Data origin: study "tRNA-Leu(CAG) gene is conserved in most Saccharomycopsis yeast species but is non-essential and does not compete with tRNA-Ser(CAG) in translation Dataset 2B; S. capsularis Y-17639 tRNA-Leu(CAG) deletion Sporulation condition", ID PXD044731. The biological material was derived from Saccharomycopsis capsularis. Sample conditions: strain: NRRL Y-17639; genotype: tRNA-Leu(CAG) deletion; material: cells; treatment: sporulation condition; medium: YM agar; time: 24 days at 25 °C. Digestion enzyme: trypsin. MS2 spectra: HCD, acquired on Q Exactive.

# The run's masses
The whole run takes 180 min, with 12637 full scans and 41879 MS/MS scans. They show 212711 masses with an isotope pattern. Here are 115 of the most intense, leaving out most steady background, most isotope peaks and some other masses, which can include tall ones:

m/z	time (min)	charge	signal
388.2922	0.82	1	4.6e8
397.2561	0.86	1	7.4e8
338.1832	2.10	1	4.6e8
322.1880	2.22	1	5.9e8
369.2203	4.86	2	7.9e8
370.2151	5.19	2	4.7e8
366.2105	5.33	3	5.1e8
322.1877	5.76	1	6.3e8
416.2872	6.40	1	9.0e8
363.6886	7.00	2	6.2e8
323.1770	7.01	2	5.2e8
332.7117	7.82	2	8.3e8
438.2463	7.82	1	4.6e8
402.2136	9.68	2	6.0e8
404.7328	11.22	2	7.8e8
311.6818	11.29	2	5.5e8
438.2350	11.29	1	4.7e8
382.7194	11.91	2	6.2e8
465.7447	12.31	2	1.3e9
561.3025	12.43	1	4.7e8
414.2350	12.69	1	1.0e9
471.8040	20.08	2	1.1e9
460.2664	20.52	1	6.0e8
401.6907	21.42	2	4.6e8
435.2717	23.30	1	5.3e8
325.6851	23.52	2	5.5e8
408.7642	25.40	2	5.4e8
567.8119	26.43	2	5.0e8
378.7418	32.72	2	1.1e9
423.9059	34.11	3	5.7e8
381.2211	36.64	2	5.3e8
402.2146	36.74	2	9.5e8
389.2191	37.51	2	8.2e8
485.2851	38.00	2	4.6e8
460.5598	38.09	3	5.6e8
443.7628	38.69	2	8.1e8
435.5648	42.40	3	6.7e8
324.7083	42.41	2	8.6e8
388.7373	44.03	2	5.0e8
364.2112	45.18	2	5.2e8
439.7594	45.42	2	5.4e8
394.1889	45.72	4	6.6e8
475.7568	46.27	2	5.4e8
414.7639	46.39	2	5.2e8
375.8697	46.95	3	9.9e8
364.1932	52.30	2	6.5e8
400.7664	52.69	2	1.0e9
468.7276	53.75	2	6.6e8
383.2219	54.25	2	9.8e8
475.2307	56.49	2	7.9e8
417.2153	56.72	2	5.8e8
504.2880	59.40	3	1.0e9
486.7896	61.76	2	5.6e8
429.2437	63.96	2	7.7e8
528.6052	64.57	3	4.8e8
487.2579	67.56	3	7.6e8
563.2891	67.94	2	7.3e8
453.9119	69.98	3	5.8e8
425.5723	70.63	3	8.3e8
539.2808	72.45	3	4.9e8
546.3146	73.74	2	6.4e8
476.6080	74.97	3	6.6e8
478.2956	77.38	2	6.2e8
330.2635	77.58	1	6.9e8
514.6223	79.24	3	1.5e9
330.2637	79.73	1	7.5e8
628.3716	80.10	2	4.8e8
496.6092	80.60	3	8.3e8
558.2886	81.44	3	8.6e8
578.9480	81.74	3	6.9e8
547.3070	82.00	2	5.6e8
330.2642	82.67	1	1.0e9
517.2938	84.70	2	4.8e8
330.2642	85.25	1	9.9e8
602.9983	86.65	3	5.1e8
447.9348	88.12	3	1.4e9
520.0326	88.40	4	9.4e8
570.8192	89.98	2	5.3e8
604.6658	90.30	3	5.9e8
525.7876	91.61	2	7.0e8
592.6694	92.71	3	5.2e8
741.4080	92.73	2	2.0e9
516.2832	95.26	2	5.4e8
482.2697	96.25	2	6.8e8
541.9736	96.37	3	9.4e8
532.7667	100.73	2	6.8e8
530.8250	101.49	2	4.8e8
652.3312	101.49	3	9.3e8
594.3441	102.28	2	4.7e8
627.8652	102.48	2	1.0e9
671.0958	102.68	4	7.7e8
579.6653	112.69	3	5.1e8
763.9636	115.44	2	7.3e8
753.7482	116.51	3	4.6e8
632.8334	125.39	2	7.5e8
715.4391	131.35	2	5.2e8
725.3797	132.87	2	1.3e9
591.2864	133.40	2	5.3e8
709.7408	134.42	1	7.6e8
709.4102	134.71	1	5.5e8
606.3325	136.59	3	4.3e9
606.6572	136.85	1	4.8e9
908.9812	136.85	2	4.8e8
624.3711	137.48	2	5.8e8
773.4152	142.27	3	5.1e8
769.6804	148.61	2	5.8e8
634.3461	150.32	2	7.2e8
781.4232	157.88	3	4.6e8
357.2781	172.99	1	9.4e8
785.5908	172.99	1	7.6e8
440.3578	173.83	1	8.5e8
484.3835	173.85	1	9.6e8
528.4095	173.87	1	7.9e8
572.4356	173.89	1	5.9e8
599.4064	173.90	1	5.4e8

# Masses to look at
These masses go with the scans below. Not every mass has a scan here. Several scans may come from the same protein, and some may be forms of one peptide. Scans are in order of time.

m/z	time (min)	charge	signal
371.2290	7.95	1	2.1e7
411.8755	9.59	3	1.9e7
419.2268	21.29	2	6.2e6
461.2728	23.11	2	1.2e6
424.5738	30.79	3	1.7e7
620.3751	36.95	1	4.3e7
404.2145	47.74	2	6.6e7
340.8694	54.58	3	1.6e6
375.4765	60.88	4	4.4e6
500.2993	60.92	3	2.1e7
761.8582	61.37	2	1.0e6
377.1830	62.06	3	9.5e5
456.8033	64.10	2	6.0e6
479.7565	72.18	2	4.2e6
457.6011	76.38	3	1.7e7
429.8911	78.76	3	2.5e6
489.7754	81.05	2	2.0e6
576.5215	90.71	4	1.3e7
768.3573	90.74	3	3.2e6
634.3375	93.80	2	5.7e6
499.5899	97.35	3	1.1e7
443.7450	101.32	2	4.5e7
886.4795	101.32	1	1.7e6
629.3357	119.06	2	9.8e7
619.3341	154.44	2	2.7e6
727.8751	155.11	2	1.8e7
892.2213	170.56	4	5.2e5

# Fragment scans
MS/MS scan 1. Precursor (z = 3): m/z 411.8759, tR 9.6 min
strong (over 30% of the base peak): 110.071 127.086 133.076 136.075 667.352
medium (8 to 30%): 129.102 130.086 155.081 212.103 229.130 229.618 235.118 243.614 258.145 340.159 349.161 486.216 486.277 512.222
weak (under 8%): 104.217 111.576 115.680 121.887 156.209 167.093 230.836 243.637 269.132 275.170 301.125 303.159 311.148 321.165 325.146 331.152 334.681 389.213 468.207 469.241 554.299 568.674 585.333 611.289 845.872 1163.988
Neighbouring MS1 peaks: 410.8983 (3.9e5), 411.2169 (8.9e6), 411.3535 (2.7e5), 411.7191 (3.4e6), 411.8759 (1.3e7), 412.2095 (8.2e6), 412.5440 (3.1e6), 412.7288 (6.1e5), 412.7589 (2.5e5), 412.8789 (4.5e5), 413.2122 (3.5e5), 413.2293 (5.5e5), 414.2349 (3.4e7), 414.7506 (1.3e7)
Shortlist:
#1 HPGGHYVPNQK (prob. 99%)
From: Serine hydrolase (DASC09_061000, A0AAV5QW65, Saccharomycopsis crataegensis)
Annotated peaks:
110.071 → immonium H
127.086 → internal-PG-CO
129.102 → y1-H2O
130.086 → y1-NH3
136.075 → immonium Y
155.081 → internal-PG
212.103 → internal-PN
235.118 → b2
243.614 → b5^2
243.637 → y4^2
258.145 → y2-NH3
275.170 → y2
321.165 → a4
325.146 → b6^2
331.152 → b4-H2O
340.159 → internal-PNQ
349.161 → b4
389.213 → y3
468.207 → b5-H2O
469.241 → y4-NH3
486.216 → b5
512.222 → internal-PGGHY
585.333 → y5
611.289 → internal-PGGHYV

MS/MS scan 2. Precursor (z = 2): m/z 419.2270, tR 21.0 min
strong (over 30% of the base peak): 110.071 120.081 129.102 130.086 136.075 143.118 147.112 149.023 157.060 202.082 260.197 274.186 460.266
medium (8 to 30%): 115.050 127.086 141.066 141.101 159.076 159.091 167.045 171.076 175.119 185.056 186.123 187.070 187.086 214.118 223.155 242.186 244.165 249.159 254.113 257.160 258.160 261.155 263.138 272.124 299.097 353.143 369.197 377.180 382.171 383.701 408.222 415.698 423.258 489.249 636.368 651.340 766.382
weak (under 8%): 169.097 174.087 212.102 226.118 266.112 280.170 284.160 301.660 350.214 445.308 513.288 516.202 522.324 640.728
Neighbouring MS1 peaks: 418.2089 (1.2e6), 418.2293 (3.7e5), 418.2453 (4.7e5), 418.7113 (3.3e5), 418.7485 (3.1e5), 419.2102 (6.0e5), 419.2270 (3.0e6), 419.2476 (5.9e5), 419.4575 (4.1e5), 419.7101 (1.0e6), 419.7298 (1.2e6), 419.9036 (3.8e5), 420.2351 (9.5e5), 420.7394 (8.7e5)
Shortlist:
#1 NSNVYLK (prob. 85%)
From: Mdm1 protein (DASC09_006410, A0AAV5QFD9, Saccharomycopsis crataegensis)
Annotated peaks:
129.102 → y1-H2O
130.086 → y1-NH3
136.075 → immonium Y
147.112 → y1
174.087 → a2
185.056 → b2-NH3
202.082 → b2
242.186 → y2-H2O
260.197 → y2
299.097 → b3-NH3
377.180 → internal-NVY
423.258 → y3
522.324 → y4
636.368 → y5

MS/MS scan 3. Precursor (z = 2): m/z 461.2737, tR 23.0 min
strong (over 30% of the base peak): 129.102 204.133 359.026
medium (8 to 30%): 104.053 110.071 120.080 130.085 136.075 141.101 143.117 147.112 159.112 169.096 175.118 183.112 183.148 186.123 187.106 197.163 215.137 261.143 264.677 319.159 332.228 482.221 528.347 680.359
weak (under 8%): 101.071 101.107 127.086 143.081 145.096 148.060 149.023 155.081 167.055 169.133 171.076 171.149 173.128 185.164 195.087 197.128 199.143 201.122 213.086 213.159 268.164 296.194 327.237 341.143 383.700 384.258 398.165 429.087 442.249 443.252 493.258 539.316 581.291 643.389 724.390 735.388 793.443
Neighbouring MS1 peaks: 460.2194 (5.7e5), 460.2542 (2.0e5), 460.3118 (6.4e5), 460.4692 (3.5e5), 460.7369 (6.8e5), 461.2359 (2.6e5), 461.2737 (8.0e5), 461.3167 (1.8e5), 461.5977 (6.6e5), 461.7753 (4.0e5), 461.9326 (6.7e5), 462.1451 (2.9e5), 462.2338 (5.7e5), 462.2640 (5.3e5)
Shortlist:
#1 KIVVYDGK (prob. 99%)
From: Aip1 protein (DASC09_056300, A0AAV5QUB3, Saccharomycopsis crataegensis)
Annotated peaks:
101.107 → a1
129.102 → y1-H2O
130.085 → y1-NH3
136.075 → immonium Y
147.112 → y1
186.123 → y2-H2O
187.106 → y2-NH3
204.133 → y2
319.159 → y3
482.221 → y4
581.291 → y5
680.359 → y6
793.443 → y7

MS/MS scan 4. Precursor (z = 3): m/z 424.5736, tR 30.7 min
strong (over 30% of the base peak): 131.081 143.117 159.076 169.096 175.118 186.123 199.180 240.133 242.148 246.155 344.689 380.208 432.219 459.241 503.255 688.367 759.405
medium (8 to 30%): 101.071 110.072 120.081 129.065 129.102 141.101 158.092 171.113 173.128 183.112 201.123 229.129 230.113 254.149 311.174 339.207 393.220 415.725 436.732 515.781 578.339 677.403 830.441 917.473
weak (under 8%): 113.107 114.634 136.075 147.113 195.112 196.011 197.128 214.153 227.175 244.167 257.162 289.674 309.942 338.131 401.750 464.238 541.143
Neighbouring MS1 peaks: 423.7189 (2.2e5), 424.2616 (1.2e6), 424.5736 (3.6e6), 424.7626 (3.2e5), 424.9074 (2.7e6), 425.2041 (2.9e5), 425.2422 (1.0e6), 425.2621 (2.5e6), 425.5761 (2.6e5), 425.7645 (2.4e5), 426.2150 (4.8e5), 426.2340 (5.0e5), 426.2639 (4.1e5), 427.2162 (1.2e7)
Shortlist:
#1 AGIISAAK[Carbamidomethyl]AGEAR (prob. 90%)
From: Elongation factor 2 (DASC09_040460, A0AAV5QQ82, Saccharomycopsis crataegensis)
Annotated peaks:
101.071 → a2
129.065 → b2
131.081 → internal-SA-CO
143.117 → internal-GI-CO
158.092 → y1-NH3
159.076 → internal-SA
171.113 → internal-GI
173.128 → internal-IS-CO
175.118 → y1
183.112 → internal-IS-H2O
199.180 → internal-II-CO
201.123 → internal-IS
214.153 → a3
227.175 → internal-II
229.129 → y2-NH3
230.113 → internal-SAA
242.148 → b3
246.155 → y2
257.162 → internal-AK[Carbamidomethyl]
344.689 → y6^2
380.208 → y7^2
415.725 → y8^2
432.219 → y4
459.241 → y9^2
503.255 → y5
515.781 → y10^2
688.367 → y6
759.405 → y7
830.441 → y8
917.473 → y9

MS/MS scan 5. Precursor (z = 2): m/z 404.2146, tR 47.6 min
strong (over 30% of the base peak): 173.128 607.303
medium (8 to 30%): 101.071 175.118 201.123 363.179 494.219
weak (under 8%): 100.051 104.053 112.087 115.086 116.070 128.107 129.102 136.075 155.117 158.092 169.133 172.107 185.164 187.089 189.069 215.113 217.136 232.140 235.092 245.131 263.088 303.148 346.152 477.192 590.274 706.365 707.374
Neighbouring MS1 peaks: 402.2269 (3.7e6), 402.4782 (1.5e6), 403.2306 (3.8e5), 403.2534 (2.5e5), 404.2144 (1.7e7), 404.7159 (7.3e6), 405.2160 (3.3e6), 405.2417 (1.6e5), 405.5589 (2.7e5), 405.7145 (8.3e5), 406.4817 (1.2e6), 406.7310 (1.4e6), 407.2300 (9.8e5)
Shortlist:
#1 TVLMMGR (prob. 99%)
From: Elongation factor 2 (DASC09_040460, A0AAV5QQ82, Saccharomycopsis crataegensis)
Annotated peaks:
104.053 → immonium M
112.087 → immonium R-NH3
158.092 → y1-NH3
173.128 → a2
175.118 → y1
189.069 → internal-MG
201.123 → b2
215.113 → y2-NH3
217.136 → internal-LM-CO
232.140 → y2
235.092 → internal-MM-CO
245.131 → internal-LM
263.088 → internal-MM
346.152 → y3-NH3
363.179 → y3
477.192 → y4-NH3
494.219 → y4
590.274 → y5-NH3
607.303 → y5
706.365 → y6

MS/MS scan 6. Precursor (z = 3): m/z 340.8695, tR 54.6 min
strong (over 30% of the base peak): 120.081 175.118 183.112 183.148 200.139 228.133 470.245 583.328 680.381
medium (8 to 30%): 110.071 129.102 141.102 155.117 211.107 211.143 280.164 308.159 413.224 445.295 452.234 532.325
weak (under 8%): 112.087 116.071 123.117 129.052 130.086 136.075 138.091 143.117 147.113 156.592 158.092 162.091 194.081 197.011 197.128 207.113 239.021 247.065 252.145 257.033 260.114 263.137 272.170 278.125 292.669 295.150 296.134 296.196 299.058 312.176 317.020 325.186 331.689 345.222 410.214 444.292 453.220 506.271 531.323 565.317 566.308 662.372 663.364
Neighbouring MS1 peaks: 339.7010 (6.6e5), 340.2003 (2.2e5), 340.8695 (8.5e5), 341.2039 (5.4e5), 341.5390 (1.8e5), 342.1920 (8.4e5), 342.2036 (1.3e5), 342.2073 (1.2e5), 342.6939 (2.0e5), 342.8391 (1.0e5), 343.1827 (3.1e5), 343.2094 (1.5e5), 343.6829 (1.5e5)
Shortlist:
#1 LNLPIGTHR (prob. 99%)
From: Gal83 protein (DASC09_027130, A0AAV5QKK1, Saccharomycopsis crataegensis)
Annotated peaks:
110.071 → immonium H
112.087 → immonium R-NH3
156.592 → y2^2
158.092 → y1-NH3
175.118 → y1
183.148 → internal-LP-CO
200.139 → a2
207.113 → y3^2
211.107 → b2-NH3
211.143 → internal-LP
228.133 → b2
278.125 → internal-GTH-H2O
295.150 → y2-NH3
296.134 → internal-GTH
312.176 → y2
325.186 → internal-NLP
331.689 → y6-H2O^2
413.224 → y3
452.234 → y4-H2O
453.220 → y4-NH3
470.245 → y4
506.271 → internal-PIGTH
565.317 → y5-H2O
566.308 → y5-NH3
583.328 → y5
662.372 → y6-H2O
680.381 → y6

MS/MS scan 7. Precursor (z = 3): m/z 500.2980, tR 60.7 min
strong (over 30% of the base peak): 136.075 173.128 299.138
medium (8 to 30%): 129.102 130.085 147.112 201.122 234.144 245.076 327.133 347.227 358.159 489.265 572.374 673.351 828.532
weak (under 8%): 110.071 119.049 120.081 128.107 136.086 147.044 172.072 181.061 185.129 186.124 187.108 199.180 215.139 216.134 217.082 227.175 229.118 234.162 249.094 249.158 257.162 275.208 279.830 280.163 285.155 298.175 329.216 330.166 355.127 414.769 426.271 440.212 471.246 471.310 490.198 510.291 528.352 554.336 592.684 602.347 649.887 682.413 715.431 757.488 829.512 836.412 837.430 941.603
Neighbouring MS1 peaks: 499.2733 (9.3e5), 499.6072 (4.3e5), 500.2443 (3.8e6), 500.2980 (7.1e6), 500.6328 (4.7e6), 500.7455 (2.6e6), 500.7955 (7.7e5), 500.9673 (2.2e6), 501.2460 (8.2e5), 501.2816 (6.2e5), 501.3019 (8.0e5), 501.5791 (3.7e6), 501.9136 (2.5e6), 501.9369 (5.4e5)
Shortlist:
#1 SLDEIIASK[Methyl]PGVKK (prob. 85%)
From: RNA-binding protein (DASC09_031250, A0AAV5QLG8, Saccharomycopsis crataegensis)
Annotated peaks:
129.102 → y1-H2O
130.085 → y1-NH3
147.112 → y1
173.128 → a2
201.122 → b2
275.208 → y2
358.159 → internal-LDE
414.769 → y8^2
471.246 → internal-LDEI
471.310 → y9^2
528.352 → y5
649.887 → y12^2
757.488 → y7
828.532 → y8
941.603 → y9

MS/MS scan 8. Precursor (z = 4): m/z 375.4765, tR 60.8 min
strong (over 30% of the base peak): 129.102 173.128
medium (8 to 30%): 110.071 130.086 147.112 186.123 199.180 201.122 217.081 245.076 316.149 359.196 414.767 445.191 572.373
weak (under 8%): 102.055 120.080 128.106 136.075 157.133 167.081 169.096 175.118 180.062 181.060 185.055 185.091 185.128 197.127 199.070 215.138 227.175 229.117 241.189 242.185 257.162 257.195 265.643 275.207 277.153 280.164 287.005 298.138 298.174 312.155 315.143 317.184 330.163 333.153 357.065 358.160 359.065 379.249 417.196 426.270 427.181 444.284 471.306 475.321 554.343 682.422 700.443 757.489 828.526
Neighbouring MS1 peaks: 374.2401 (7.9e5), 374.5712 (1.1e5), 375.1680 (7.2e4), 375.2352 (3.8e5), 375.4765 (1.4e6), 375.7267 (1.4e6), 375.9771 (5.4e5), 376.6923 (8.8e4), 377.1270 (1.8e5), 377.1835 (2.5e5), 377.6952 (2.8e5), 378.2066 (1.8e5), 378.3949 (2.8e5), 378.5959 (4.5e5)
The same neutral mass as scan 7, in a different charge state and at about the same time. Shared peaks include scan 7's b2, y1, y2, y7, y8, y8^2 and y9^2.
Shortlist:
#1 SLDEIIASK[Methyl]PGVKK (prob. 80%)
From: RNA-binding protein (DASC09_031250, A0AAV5QLG8, Saccharomycopsis crataegensis), if the peptide is right
Annotated peaks:
102.055 → immonium E
129.102 → y1-H2O
130.086 → y1-NH3
147.112 → y1
173.128 → a2
201.122 → b2
257.195 → y2-H2O
275.207 → y2
298.138 → b3-H2O
316.149 → b3
358.160 → internal-LDE
379.249 → y7^2
414.767 → y8^2
417.196 → a4
427.181 → b4-H2O
445.191 → b4
471.306 → y9^2
757.489 → y7
828.526 → y8

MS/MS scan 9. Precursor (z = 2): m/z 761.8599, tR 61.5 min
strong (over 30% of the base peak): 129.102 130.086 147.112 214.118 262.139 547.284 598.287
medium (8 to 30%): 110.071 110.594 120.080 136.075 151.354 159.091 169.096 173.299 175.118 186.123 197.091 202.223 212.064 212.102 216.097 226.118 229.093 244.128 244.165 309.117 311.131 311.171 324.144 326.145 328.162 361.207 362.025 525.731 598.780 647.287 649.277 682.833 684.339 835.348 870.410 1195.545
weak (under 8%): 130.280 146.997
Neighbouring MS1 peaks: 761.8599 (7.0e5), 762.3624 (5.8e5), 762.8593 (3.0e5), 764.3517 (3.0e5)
Shortlist:
#1 VNNPNNWHWVDK (prob. 99%)
From: Aha1 protein (DASC09_048800, A0AAV5QRL6, Saccharomycopsis crataegensis)
Annotated peaks:
110.071 → immonium H
129.102 → y1-H2O
130.086 → y1-NH3
147.112 → y1
159.091 → immonium W
186.123 → a2
197.091 → b2-NH3
212.102 → internal-NP
214.118 → b2
229.093 → internal-NN
244.128 → y2-H2O
262.139 → y2
311.131 → b3-NH3
324.144 → internal-WH
326.145 → internal-NNP
328.162 → b3
361.207 → y3
547.284 → y4
598.287 → y9^2
649.277 → internal-PNNWH
684.339 → y5
870.410 → y6
1195.545 → y9

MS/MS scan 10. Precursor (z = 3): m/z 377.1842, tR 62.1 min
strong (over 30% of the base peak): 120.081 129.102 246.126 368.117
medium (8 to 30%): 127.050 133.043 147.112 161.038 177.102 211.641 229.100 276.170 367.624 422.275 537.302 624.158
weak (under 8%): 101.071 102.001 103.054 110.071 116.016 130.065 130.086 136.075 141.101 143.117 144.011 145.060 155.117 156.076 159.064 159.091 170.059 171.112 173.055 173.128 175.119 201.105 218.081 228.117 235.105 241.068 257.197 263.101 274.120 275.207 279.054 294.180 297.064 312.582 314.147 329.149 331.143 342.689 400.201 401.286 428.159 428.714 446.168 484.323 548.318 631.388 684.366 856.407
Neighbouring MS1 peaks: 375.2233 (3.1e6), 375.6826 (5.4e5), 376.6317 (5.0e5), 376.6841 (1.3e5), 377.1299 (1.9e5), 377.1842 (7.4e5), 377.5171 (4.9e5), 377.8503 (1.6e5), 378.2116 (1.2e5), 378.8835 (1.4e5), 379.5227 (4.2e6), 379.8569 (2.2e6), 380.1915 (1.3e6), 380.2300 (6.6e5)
Shortlist:
#1 C[Carbamidomethyl]IGDFDFKK (prob. 99%)
From: protein-serine/threonine phosphatase (DASC09_034990, A0AAV5QN60, Saccharomycopsis crataegensis)
Annotated peaks:
120.081 → immonium F
129.102 → y1-H2O
130.086 → y1-NH3
133.043 → a1
147.112 → y1
211.641 → y3^2
246.126 → a2
257.197 → y2-H2O
274.120 → b2
275.207 → y2
331.143 → b3
342.689 → y5^2
400.201 → y6^2
422.275 → y3
428.159 → b4-H2O
428.714 → y7^2
446.168 → b4
537.302 → y4
684.366 → y5

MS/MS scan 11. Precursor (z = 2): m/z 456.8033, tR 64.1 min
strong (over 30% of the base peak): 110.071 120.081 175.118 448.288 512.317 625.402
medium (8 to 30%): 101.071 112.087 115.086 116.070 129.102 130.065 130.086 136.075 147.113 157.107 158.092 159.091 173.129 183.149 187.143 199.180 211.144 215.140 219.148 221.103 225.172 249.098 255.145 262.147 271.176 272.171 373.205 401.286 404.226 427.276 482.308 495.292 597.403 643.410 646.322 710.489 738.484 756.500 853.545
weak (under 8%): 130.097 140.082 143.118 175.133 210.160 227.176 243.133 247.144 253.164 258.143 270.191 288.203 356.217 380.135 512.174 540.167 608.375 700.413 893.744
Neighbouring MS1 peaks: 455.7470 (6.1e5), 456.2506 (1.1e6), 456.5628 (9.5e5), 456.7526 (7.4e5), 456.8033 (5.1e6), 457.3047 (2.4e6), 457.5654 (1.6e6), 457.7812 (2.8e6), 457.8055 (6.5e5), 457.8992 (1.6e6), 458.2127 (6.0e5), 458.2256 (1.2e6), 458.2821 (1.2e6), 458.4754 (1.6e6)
Shortlist:
#1 RLIELLR (prob. 50%)
#2 RLLEIIR (prob. 50%)
These differ only by I and L, which have the same mass.
From: 60S ribosomal protein L36 (DASC09_007270, A0AAV5QF92, Saccharomycopsis crataegensis)
Annotated peaks (best match):
112.087 → immonium R-NH3
157.107 → y1-H2O
158.092 → y1-NH3
175.118 → y1
253.164 → b2-NH3
270.191 → b2
271.176 → y2-NH3
288.203 → y2
356.217 → internal-LIE
401.286 → y3
448.288 → parent-NH3^2
495.292 → b4-NH3
512.317 → b4
597.403 → a5
608.375 → b5-NH3
625.402 → b5
643.410 → y5
710.489 → a6
738.484 → b6
756.500 → y6

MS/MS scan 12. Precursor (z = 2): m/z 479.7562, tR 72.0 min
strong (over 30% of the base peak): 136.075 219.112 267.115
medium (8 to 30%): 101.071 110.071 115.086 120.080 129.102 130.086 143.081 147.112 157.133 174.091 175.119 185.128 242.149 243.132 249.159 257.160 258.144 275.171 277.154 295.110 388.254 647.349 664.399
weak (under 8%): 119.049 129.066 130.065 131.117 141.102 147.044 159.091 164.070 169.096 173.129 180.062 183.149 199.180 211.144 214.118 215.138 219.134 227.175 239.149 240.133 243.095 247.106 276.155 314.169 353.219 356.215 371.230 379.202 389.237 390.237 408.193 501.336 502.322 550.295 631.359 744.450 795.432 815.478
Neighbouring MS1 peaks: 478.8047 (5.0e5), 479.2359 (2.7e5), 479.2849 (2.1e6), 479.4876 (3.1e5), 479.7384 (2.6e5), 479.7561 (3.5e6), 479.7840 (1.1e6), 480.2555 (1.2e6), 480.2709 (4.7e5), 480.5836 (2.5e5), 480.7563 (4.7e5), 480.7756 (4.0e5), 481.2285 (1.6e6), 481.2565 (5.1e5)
Shortlist:
#1 YMYLLQK (prob. 99%)
From: DNA replication licensing factor MCM7 (MCM7, A0AAV5QGN1, Saccharomycopsis crataegensis)
Annotated peaks:
101.071 → immonium Q
129.102 → y1-H2O
130.086 → y1-NH3
136.075 → immonium Y
147.112 → y1
257.160 → y2-H2O
258.144 → y2-NH3
267.115 → a2
275.171 → y2
295.110 → b2
371.230 → y3-NH3
388.254 → y3
390.237 → internal-YLL
408.193 → internal-MYL
501.336 → y4
664.399 → y5

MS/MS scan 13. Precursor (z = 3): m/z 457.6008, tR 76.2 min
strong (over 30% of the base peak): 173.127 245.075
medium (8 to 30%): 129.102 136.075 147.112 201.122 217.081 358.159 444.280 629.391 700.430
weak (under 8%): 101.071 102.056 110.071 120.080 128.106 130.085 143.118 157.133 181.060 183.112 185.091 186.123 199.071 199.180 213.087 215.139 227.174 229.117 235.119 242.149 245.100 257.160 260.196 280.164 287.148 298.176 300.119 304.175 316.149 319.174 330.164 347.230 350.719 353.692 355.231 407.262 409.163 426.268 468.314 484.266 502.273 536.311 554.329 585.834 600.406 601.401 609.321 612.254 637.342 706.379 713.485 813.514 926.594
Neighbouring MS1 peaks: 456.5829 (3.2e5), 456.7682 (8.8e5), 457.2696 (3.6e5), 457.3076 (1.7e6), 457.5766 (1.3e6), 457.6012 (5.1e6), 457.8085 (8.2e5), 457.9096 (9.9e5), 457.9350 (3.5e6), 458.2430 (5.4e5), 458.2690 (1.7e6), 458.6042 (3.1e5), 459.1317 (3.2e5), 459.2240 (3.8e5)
Compared with scan 7, this peptide measures about 128.09 Da lighter. Recurring here: that scan's b2 and y1. Moved by the same mass, divided by the ion's charge: that scan's y7 to 629.391 (y6 here), y8 to 700.430 (y7 here), y8^2 to 350.719 (y7^2 here), y9 to 813.514 (y8 here), y9^2 to 407.262 (y8^2 here).
Shortlist:
#1 SLDEIIASK[Methyl]PGVK (prob. 75%)
From: RNA-binding protein (DASC09_031250, A0AAV5QLG8, Saccharomycopsis crataegensis), if the peptide is right
Annotated peaks:
102.056 → immonium E
129.102 → y1-H2O
130.085 → y1-NH3
147.112 → y1
173.127 → a2
183.112 → b2-H2O
199.180 → internal-II-CO
201.122 → b2
217.081 → internal-DE-CO
227.174 → internal-II
229.117 → internal-LD
245.075 → internal-DE
316.149 → b3
350.719 → y7^2
358.159 → internal-LDE
407.262 → y8^2
585.834 → y11^2
629.391 → y6
700.430 → y7
813.514 → y8
926.594 → y9

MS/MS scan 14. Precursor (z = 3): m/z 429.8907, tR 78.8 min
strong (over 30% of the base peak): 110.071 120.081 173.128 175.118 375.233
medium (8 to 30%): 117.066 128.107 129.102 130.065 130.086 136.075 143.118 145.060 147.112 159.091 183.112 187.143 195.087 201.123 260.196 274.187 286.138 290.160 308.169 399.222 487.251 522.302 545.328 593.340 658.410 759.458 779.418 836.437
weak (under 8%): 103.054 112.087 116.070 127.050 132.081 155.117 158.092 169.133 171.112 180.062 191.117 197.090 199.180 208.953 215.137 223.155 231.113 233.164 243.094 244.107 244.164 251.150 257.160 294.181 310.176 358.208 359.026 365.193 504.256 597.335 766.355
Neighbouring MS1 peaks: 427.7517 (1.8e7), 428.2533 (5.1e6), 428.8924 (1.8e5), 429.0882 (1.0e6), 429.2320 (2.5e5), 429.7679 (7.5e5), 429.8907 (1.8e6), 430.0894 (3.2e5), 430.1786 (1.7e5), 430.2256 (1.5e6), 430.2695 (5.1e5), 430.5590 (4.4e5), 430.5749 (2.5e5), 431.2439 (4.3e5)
Shortlist:
#1 GSGLHGWAFTVR (prob. 99%)
From: Elongation factor 2 (DASC09_040460, A0AAV5QQ82, Saccharomycopsis crataegensis)
Annotated peaks:
110.071 → immonium H
112.087 → immonium R-NH3
117.066 → a2
120.081 → immonium F
127.050 → b2-H2O
143.118 → internal-GL-CO
145.060 → b2
158.092 → y1-NH3
159.091 → immonium W
171.112 → internal-GL
173.128 → internal-TV-CO
175.118 → y1
183.112 → internal-TV-H2O
195.087 → internal-HG
201.123 → internal-TV
223.155 → internal-LH-CO
244.107 → internal-GW
251.150 → internal-LH
257.160 → y2-NH3
274.187 → y2
308.169 → internal-GLH
358.208 → y3-NH3
365.193 → internal-GLHG
375.233 → y3
487.251 → y8^2
522.302 → y4
593.340 → y5
766.355 → b8
779.418 → y6
836.437 → y7

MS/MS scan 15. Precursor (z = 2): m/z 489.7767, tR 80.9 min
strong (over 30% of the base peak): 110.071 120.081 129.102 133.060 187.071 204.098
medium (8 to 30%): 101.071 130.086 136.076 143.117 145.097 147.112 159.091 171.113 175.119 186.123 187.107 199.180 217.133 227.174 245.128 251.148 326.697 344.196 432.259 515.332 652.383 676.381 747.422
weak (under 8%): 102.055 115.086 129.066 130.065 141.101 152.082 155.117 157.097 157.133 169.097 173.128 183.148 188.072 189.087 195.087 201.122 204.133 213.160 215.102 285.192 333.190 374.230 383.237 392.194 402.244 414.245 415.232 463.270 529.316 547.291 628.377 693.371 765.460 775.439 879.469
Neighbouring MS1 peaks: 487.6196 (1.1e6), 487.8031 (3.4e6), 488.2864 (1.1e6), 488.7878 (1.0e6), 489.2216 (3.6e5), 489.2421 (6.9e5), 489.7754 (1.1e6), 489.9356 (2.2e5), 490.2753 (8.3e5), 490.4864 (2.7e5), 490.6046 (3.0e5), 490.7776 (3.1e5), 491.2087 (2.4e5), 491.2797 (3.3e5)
Shortlist:
#1 KFGVDREK (prob. 90%)
From: Elongation factor 2 (DASC09_040460, A0AAV5QQ82, Saccharomycopsis crataegensis)
Annotated peaks:
102.055 → immonium E
120.081 → immonium F
129.102 → y1-H2O
130.086 → y1-NH3
147.112 → y1
333.190 → b3
414.245 → b4-H2O
415.232 → b4-NH3
432.259 → b4
547.291 → b5

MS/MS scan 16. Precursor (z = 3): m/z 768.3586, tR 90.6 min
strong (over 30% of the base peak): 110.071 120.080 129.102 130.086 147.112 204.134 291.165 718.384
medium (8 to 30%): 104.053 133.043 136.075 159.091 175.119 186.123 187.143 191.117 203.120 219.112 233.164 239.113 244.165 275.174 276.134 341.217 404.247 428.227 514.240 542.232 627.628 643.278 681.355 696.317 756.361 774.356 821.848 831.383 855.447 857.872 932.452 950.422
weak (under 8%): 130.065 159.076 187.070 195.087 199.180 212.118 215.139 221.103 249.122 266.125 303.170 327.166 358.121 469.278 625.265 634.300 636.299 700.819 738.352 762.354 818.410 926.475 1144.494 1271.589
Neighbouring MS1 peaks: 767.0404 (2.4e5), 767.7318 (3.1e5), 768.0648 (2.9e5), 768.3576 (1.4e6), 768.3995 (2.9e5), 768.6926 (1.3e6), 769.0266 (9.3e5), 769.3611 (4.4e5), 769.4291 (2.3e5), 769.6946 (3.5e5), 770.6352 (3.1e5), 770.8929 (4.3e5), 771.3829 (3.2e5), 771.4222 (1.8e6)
Shortlist:
#1 FAGEHTIFEGAGC[Carbamidomethyl]AHGAWLSGK (prob. 99%)
From: Polyamine oxidase (DASC09_052920, A0AAV5QTQ7, Saccharomycopsis crataegensis)
Annotated peaks:
110.071 → immonium H
120.080 → immonium F
129.102 → y1-H2O
130.086 → y1-NH3
133.043 → immonium C(cam)
147.112 → y1
159.076 → internal-GE-CO
159.091 → immonium W
186.123 → y2-H2O
187.070 → internal-GE
187.143 → internal-TI-CO
191.117 → a2
195.087 → internal-HG
204.134 → y2
215.139 → internal-TI
219.112 → b2
221.103 → internal-HT-H2O
239.113 → internal-HT
266.125 → internal-AHG
276.134 → b3
291.165 → y3
404.247 → y4
428.227 → y8^2
514.240 → a5
542.232 → b5
625.265 → b6-H2O
636.299 → y13^2
643.278 → b6
700.819 → y14^2
718.384 → y7
738.352 → b7-H2O
756.361 → b7
762.354 → parent-H2O^3
774.356 → y15^2
821.848 → b16^2
855.447 → y8
926.475 → y9
950.422 → b18^2
1271.589 → y13

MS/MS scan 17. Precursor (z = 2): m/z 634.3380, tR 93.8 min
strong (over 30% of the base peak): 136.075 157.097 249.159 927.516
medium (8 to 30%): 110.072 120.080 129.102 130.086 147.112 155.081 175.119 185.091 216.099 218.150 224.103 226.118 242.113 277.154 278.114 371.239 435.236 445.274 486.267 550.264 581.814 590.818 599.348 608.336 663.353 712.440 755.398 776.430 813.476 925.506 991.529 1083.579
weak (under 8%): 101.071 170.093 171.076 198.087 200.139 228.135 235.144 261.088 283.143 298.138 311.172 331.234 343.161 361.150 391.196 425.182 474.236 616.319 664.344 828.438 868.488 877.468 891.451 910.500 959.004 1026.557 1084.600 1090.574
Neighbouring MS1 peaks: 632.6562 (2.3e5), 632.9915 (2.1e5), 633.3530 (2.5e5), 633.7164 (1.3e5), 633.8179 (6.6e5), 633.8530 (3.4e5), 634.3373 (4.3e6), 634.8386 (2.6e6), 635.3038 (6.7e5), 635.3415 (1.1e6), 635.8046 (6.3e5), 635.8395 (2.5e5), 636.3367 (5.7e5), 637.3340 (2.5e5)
Shortlist:
#1 SPGTGLFYNLAK (prob. 99%)
From: NAD-dependent protein deacetylase (DASC09_056660, A0AAV5QUU5, Saccharomycopsis crataegensis)
Annotated peaks:
120.080 → immonium F
129.102 → y1-H2O
130.086 → y1-NH3
136.075 → immonium Y
147.112 → y1
155.081 → internal-PG
157.097 → a2
185.091 → b2
198.087 → internal-GTG-H2O
200.139 → y2-H2O
216.099 → internal-GTG
218.150 → y2
224.103 → b3-H2O
228.135 → internal-NL
242.113 → b3
278.114 → internal-YN
331.234 → y3
343.161 → b4
391.196 → internal-YNL
425.182 → internal-FYN
445.274 → y4
581.814 → y11-H2O^2
590.818 → y11^2
608.336 → y5
755.398 → y6
868.488 → y7
925.506 → y8
1026.557 → y9
1083.579 → y10

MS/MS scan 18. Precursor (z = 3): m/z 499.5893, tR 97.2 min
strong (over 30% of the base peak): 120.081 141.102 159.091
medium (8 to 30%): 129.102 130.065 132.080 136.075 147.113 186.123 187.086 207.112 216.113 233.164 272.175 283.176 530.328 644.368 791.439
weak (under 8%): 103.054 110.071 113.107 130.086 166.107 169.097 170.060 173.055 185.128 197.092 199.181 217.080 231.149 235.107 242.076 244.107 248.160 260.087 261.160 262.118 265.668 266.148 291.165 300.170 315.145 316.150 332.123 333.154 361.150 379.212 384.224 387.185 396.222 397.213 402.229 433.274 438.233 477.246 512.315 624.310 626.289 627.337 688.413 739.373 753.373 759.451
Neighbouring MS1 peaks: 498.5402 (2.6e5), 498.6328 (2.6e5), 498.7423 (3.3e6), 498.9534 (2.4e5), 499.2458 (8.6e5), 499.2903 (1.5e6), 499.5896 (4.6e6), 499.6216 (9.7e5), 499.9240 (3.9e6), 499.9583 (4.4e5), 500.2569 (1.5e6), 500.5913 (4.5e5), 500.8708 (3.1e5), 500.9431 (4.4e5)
Shortlist:
#1 LWGDSFFNPK[Carbamidomethyl]TK (prob. 90%)
From: Elongation factor 2 (DASC09_040460, A0AAV5QQ82, Saccharomycopsis crataegensis)
Annotated peaks:
120.081 → immonium F
129.102 → y1-H2O
130.086 → y1-NH3
147.113 → y1
159.091 → immonium W
173.055 → internal-GD
207.112 → internal-SF-CO
216.113 → internal-WG-CO
235.107 → internal-SF
242.076 → internal-GDS-H2O
244.107 → internal-WG
248.160 → y2
260.087 → internal-GDS
262.118 → internal-FN
265.668 → y4^2
272.175 → a2
283.176 → internal-PK[Carbamidomethyl]
300.170 → b2
384.224 → internal-PK[Carbamidomethyl]T
396.222 → y6^2
433.274 → y3
512.315 → y4-H2O
530.328 → y4
644.368 → y5
791.439 → y6

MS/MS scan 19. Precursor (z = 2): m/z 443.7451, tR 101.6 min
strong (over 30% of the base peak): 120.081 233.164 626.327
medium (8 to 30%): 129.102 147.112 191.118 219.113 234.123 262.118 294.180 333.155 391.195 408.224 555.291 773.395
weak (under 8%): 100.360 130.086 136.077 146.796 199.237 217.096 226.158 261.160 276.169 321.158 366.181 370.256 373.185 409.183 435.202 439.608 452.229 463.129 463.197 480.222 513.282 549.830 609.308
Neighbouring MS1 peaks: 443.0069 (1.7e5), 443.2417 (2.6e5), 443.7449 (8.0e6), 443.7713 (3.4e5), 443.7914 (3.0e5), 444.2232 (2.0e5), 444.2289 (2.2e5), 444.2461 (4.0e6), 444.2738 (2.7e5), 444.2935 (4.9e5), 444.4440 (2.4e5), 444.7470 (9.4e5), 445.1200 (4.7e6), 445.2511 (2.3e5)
Shortlist:
#1 IFAFNFK (prob. 99%)
From: glucan endo-1,3-beta-D-glucosidase (DASC09_055250, A0AAV5QTZ9, Saccharomycopsis crataegensis)
Annotated peaks:
120.081 → immonium F
129.102 → y1-H2O
130.086 → y1-NH3
147.112 → y1
191.118 → internal-FA-CO
219.113 → internal-FA
233.164 → a2
234.123 → internal-FN-CO
261.160 → b2
262.118 → internal-FN
276.169 → y2-H2O
294.180 → y2
333.155 → internal-AFN
366.181 → internal-FAF
391.195 → y3-NH3
408.224 → y3
409.183 → internal-FNF
480.222 → internal-FAFN
555.291 → y4
626.327 → y5
773.395 → y6

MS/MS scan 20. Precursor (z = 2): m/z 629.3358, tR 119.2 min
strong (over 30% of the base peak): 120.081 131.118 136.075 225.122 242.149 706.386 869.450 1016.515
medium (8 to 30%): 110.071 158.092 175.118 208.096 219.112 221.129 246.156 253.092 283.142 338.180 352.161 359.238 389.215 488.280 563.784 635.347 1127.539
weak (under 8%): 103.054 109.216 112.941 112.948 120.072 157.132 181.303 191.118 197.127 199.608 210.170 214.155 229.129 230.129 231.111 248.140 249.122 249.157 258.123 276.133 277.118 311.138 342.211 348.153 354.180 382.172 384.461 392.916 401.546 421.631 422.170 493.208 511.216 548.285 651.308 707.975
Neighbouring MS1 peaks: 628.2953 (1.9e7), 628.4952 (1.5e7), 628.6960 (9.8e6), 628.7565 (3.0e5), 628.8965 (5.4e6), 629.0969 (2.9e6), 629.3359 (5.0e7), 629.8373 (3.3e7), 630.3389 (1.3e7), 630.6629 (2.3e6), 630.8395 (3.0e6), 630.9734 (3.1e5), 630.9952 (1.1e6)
Shortlist: unidentified

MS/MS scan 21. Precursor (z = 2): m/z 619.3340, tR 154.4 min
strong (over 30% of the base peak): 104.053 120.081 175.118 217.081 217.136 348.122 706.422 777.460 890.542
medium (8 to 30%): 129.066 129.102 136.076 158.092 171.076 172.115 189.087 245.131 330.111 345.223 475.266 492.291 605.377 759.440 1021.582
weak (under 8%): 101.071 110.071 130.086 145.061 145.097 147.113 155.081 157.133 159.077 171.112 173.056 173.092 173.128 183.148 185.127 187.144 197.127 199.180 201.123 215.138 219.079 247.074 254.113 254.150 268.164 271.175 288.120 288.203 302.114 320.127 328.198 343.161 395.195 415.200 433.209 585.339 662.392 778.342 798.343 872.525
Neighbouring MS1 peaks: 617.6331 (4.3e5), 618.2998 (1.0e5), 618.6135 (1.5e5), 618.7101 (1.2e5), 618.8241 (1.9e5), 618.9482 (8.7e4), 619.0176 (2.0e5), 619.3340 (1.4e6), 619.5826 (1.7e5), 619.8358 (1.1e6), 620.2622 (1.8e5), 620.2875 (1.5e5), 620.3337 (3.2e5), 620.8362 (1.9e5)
Shortlist:
#1 TDMLATIFGLR (prob. 99%)
From: ATP-binding cassette transporter (DASC09_022050, A0AAV5QKJ3, Saccharomycopsis crataegensis)
Annotated peaks:
104.053 → immonium M
120.081 → immonium F
145.097 → internal-AT-CO
155.081 → internal-AT-H2O
157.133 → internal-LA-CO
158.092 → y1-NH3
171.112 → internal-GL
173.092 → internal-AT
175.118 → y1
185.127 → internal-LA
187.144 → internal-TI-CO
189.087 → a2
197.127 → internal-TI-H2O
215.138 → internal-TI
217.081 → b2
217.136 → internal-ML-CO
219.079 → internal-DM-CO
245.131 → internal-ML
247.074 → internal-DM
271.175 → y2-NH3
288.203 → y2
320.127 → a3
328.198 → y3-NH3
330.111 → b3-H2O
345.223 → y3
348.122 → b3
475.266 → y4-NH3
492.291 → y4
605.377 → y5
706.422 → y6
777.460 → y7
872.525 → y8-H2O
890.542 → y8
1021.582 → y9

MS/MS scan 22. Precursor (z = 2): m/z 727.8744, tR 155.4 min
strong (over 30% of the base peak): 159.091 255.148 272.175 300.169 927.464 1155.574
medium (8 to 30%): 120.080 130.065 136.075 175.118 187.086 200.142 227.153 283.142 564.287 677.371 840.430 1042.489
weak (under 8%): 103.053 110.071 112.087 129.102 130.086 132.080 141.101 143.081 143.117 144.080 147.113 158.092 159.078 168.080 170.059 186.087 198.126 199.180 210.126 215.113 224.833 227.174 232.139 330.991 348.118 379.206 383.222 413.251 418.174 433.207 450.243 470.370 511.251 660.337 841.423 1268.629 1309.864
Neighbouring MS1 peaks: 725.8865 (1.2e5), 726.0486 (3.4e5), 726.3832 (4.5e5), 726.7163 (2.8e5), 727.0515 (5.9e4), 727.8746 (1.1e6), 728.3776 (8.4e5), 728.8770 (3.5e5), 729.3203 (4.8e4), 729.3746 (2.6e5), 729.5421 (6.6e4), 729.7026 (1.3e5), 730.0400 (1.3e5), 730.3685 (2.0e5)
Shortlist:
#1 WLLDSYINAFGR (prob. 99%)
From: HotDog ACOT-type domain-containing protein (DASC09_026820, A0AAV5QL57, Saccharomycopsis crataegensis)
Annotated peaks:
112.087 → immonium R-NH3
120.080 → immonium F
136.075 → immonium Y
158.092 → y1-NH3
159.091 → immonium W
175.118 → y1
186.087 → internal-NA
199.180 → internal-LL-CO
215.113 → y2-NH3
227.174 → internal-LL
232.139 → y2
272.175 → a2
300.169 → b2
379.206 → y3
413.251 → b3
450.243 → y4
564.287 → y5
660.337 → y6-NH3
677.371 → y6
840.430 → y7
927.464 → y8
1042.489 → y9
1155.574 → y10

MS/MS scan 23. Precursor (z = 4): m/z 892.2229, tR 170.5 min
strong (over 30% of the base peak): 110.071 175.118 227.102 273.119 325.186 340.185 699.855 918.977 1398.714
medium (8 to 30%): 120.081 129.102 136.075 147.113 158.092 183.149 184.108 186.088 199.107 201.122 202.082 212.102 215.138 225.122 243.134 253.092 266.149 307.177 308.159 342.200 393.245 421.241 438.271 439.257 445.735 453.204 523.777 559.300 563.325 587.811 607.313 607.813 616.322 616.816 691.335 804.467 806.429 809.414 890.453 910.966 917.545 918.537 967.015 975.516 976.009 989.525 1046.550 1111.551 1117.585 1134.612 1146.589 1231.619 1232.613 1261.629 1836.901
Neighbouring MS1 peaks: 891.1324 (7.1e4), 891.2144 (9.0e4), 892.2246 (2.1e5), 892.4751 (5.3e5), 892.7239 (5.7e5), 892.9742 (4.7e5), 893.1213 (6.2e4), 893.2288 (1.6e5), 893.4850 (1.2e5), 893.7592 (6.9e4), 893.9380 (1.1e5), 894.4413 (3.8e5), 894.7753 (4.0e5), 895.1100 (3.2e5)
Shortlist:
#1 NPILSIHDVGAGGLSNALPELVHDNDLGAIFQLR (prob. 99%)
From: Phosphoribosylformylglycinamidine synthase (DASC09_040310, A0AAV5QQ65, Saccharomycopsis crataegensis)
Annotated peaks:
110.071 → immonium H
120.081 → immonium F
158.092 → y1-NH3
175.118 → y1
184.108 → a2
186.088 → internal-NA
199.107 → internal-PE-CO
201.122 → internal-LS
202.082 → internal-SN
212.102 → b2
215.138 → internal-EL-CO
225.122 → internal-EL-H2O
227.102 → internal-PE
243.134 → internal-EL
253.092 → internal-HD
273.119 → internal-SNA
307.177 → b3-H2O
308.159 → b3-NH3
325.186 → b3
340.185 → internal-LPE
342.200 → internal-ELV
421.241 → b4-NH3
438.271 → b4
445.735 → b8^2
453.204 → internal-SIHD
523.777 → b10^2
559.300 → b11^2
563.325 → y4
587.811 → b12^2
607.313 → b13-H2O^2
607.813 → b13-NH3^2
616.322 → b13^2
691.335 → y12-NH3^2
699.855 → y12^2
804.467 → y7
890.453 → b8
917.545 → y8
918.977 → y16^2
967.015 → y17-NH3^2
975.516 → y17^2
976.009 → y17^2+i
989.525 → b9
1046.550 → b10
1111.551 → y20^2
1117.585 → b11
1231.619 → b13
1232.613 → b13+i
1261.629 → y11
1398.714 → y12

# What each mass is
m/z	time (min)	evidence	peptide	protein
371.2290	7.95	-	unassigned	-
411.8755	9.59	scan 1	HPGGHYVPNQK	Serine hydrolase (A0AAV5QW65)
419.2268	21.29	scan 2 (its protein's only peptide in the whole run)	NSNVYLK	Mdm1 protein (A0AAV5QFD9) (rests on one peptide)
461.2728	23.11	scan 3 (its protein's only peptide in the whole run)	KIVVYDGK	Aip1 protein (A0AAV5QUB3) (rests on one peptide)
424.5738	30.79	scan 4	AGIISAAK[Carbamidomethyl]AGEAR	Elongation factor 2 (A0AAV5QQ82)
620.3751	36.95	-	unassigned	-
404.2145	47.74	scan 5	TVLMMGR	Elongation factor 2 (A0AAV5QQ82)
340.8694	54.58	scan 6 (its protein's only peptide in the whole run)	LNLPIGTHR	Gal83 protein (A0AAV5QKK1) (rests on one peptide)
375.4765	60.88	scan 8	SLDEIIASK[Methyl]PGVKK (uncertain)	RNA-binding protein (A0AAV5QLG8), if the peptide is right
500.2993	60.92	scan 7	SLDEIIASK[Methyl]PGVKK	RNA-binding protein (A0AAV5QLG8)
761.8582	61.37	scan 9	VNNPNNWHWVDK	Aha1 protein (A0AAV5QRL6)
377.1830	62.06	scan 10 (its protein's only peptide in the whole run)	C[Carbamidomethyl]IGDFDFKK	protein-serine/threonine phosphatase (A0AAV5QN60) (rests on one peptide)
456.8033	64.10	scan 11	RLIELLR (I or L uncertain)	60S ribosomal protein L36 (A0AAV5QF92)
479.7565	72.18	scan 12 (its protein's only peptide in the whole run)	YMYLLQK	MCM7 (rests on one peptide)
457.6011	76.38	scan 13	SLDEIIASK[Methyl]PGVK (uncertain)	RNA-binding protein (A0AAV5QLG8), if the peptide is right
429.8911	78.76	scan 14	GSGLHGWAFTVR	Elongation factor 2 (A0AAV5QQ82)
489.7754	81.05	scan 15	KFGVDREK	Elongation factor 2 (A0AAV5QQ82)
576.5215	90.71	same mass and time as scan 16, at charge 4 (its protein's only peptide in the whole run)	FAGEHTIFEGAGC[Carbamidomethyl]AHGAWLSGK	Polyamine oxidase (A0AAV5QTQ7) (rests on one peptide)
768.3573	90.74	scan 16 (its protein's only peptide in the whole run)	FAGEHTIFEGAGC[Carbamidomethyl]AHGAWLSGK	Polyamine oxidase (A0AAV5QTQ7) (rests on one peptide)
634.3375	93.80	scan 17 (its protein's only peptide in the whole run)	SPGTGLFYNLAK	NAD-dependent protein deacetylase (A0AAV5QUU5) (rests on one peptide)
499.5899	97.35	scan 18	LWGDSFFNPK[Carbamidomethyl]TK	Elongation factor 2 (A0AAV5QQ82)
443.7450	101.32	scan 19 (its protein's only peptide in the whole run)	IFAFNFK	glucan endo-1,3-beta-D-glucosidase (A0AAV5QTZ9) (rests on one peptide)
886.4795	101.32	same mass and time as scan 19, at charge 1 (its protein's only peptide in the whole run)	IFAFNFK	glucan endo-1,3-beta-D-glucosidase (A0AAV5QTZ9) (rests on one peptide)
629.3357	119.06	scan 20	unassigned	-
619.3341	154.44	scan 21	TDMLATIFGLR	ATP-binding cassette transporter (A0AAV5QKJ3)
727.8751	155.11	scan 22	WLLDSYINAFGR	HotDog ACOT-type domain-containing protein (A0AAV5QL57)
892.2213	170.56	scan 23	NPILSIHDVGAGGLSNALPELVHDNDLGAIFQLR	Phosphoribosylformylglycinamidine synthase (A0AAV5QQ65)

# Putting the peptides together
- Scans 4, 5, 14, 15 and 18: 5 peptides of Elongation factor 2 (DASC09_040460, A0AAV5QQ82, Saccharomycopsis crataegensis). These scans cover residues 43-55, 212-223, 232-239, 244-255 and 434-440 of its 842 residues.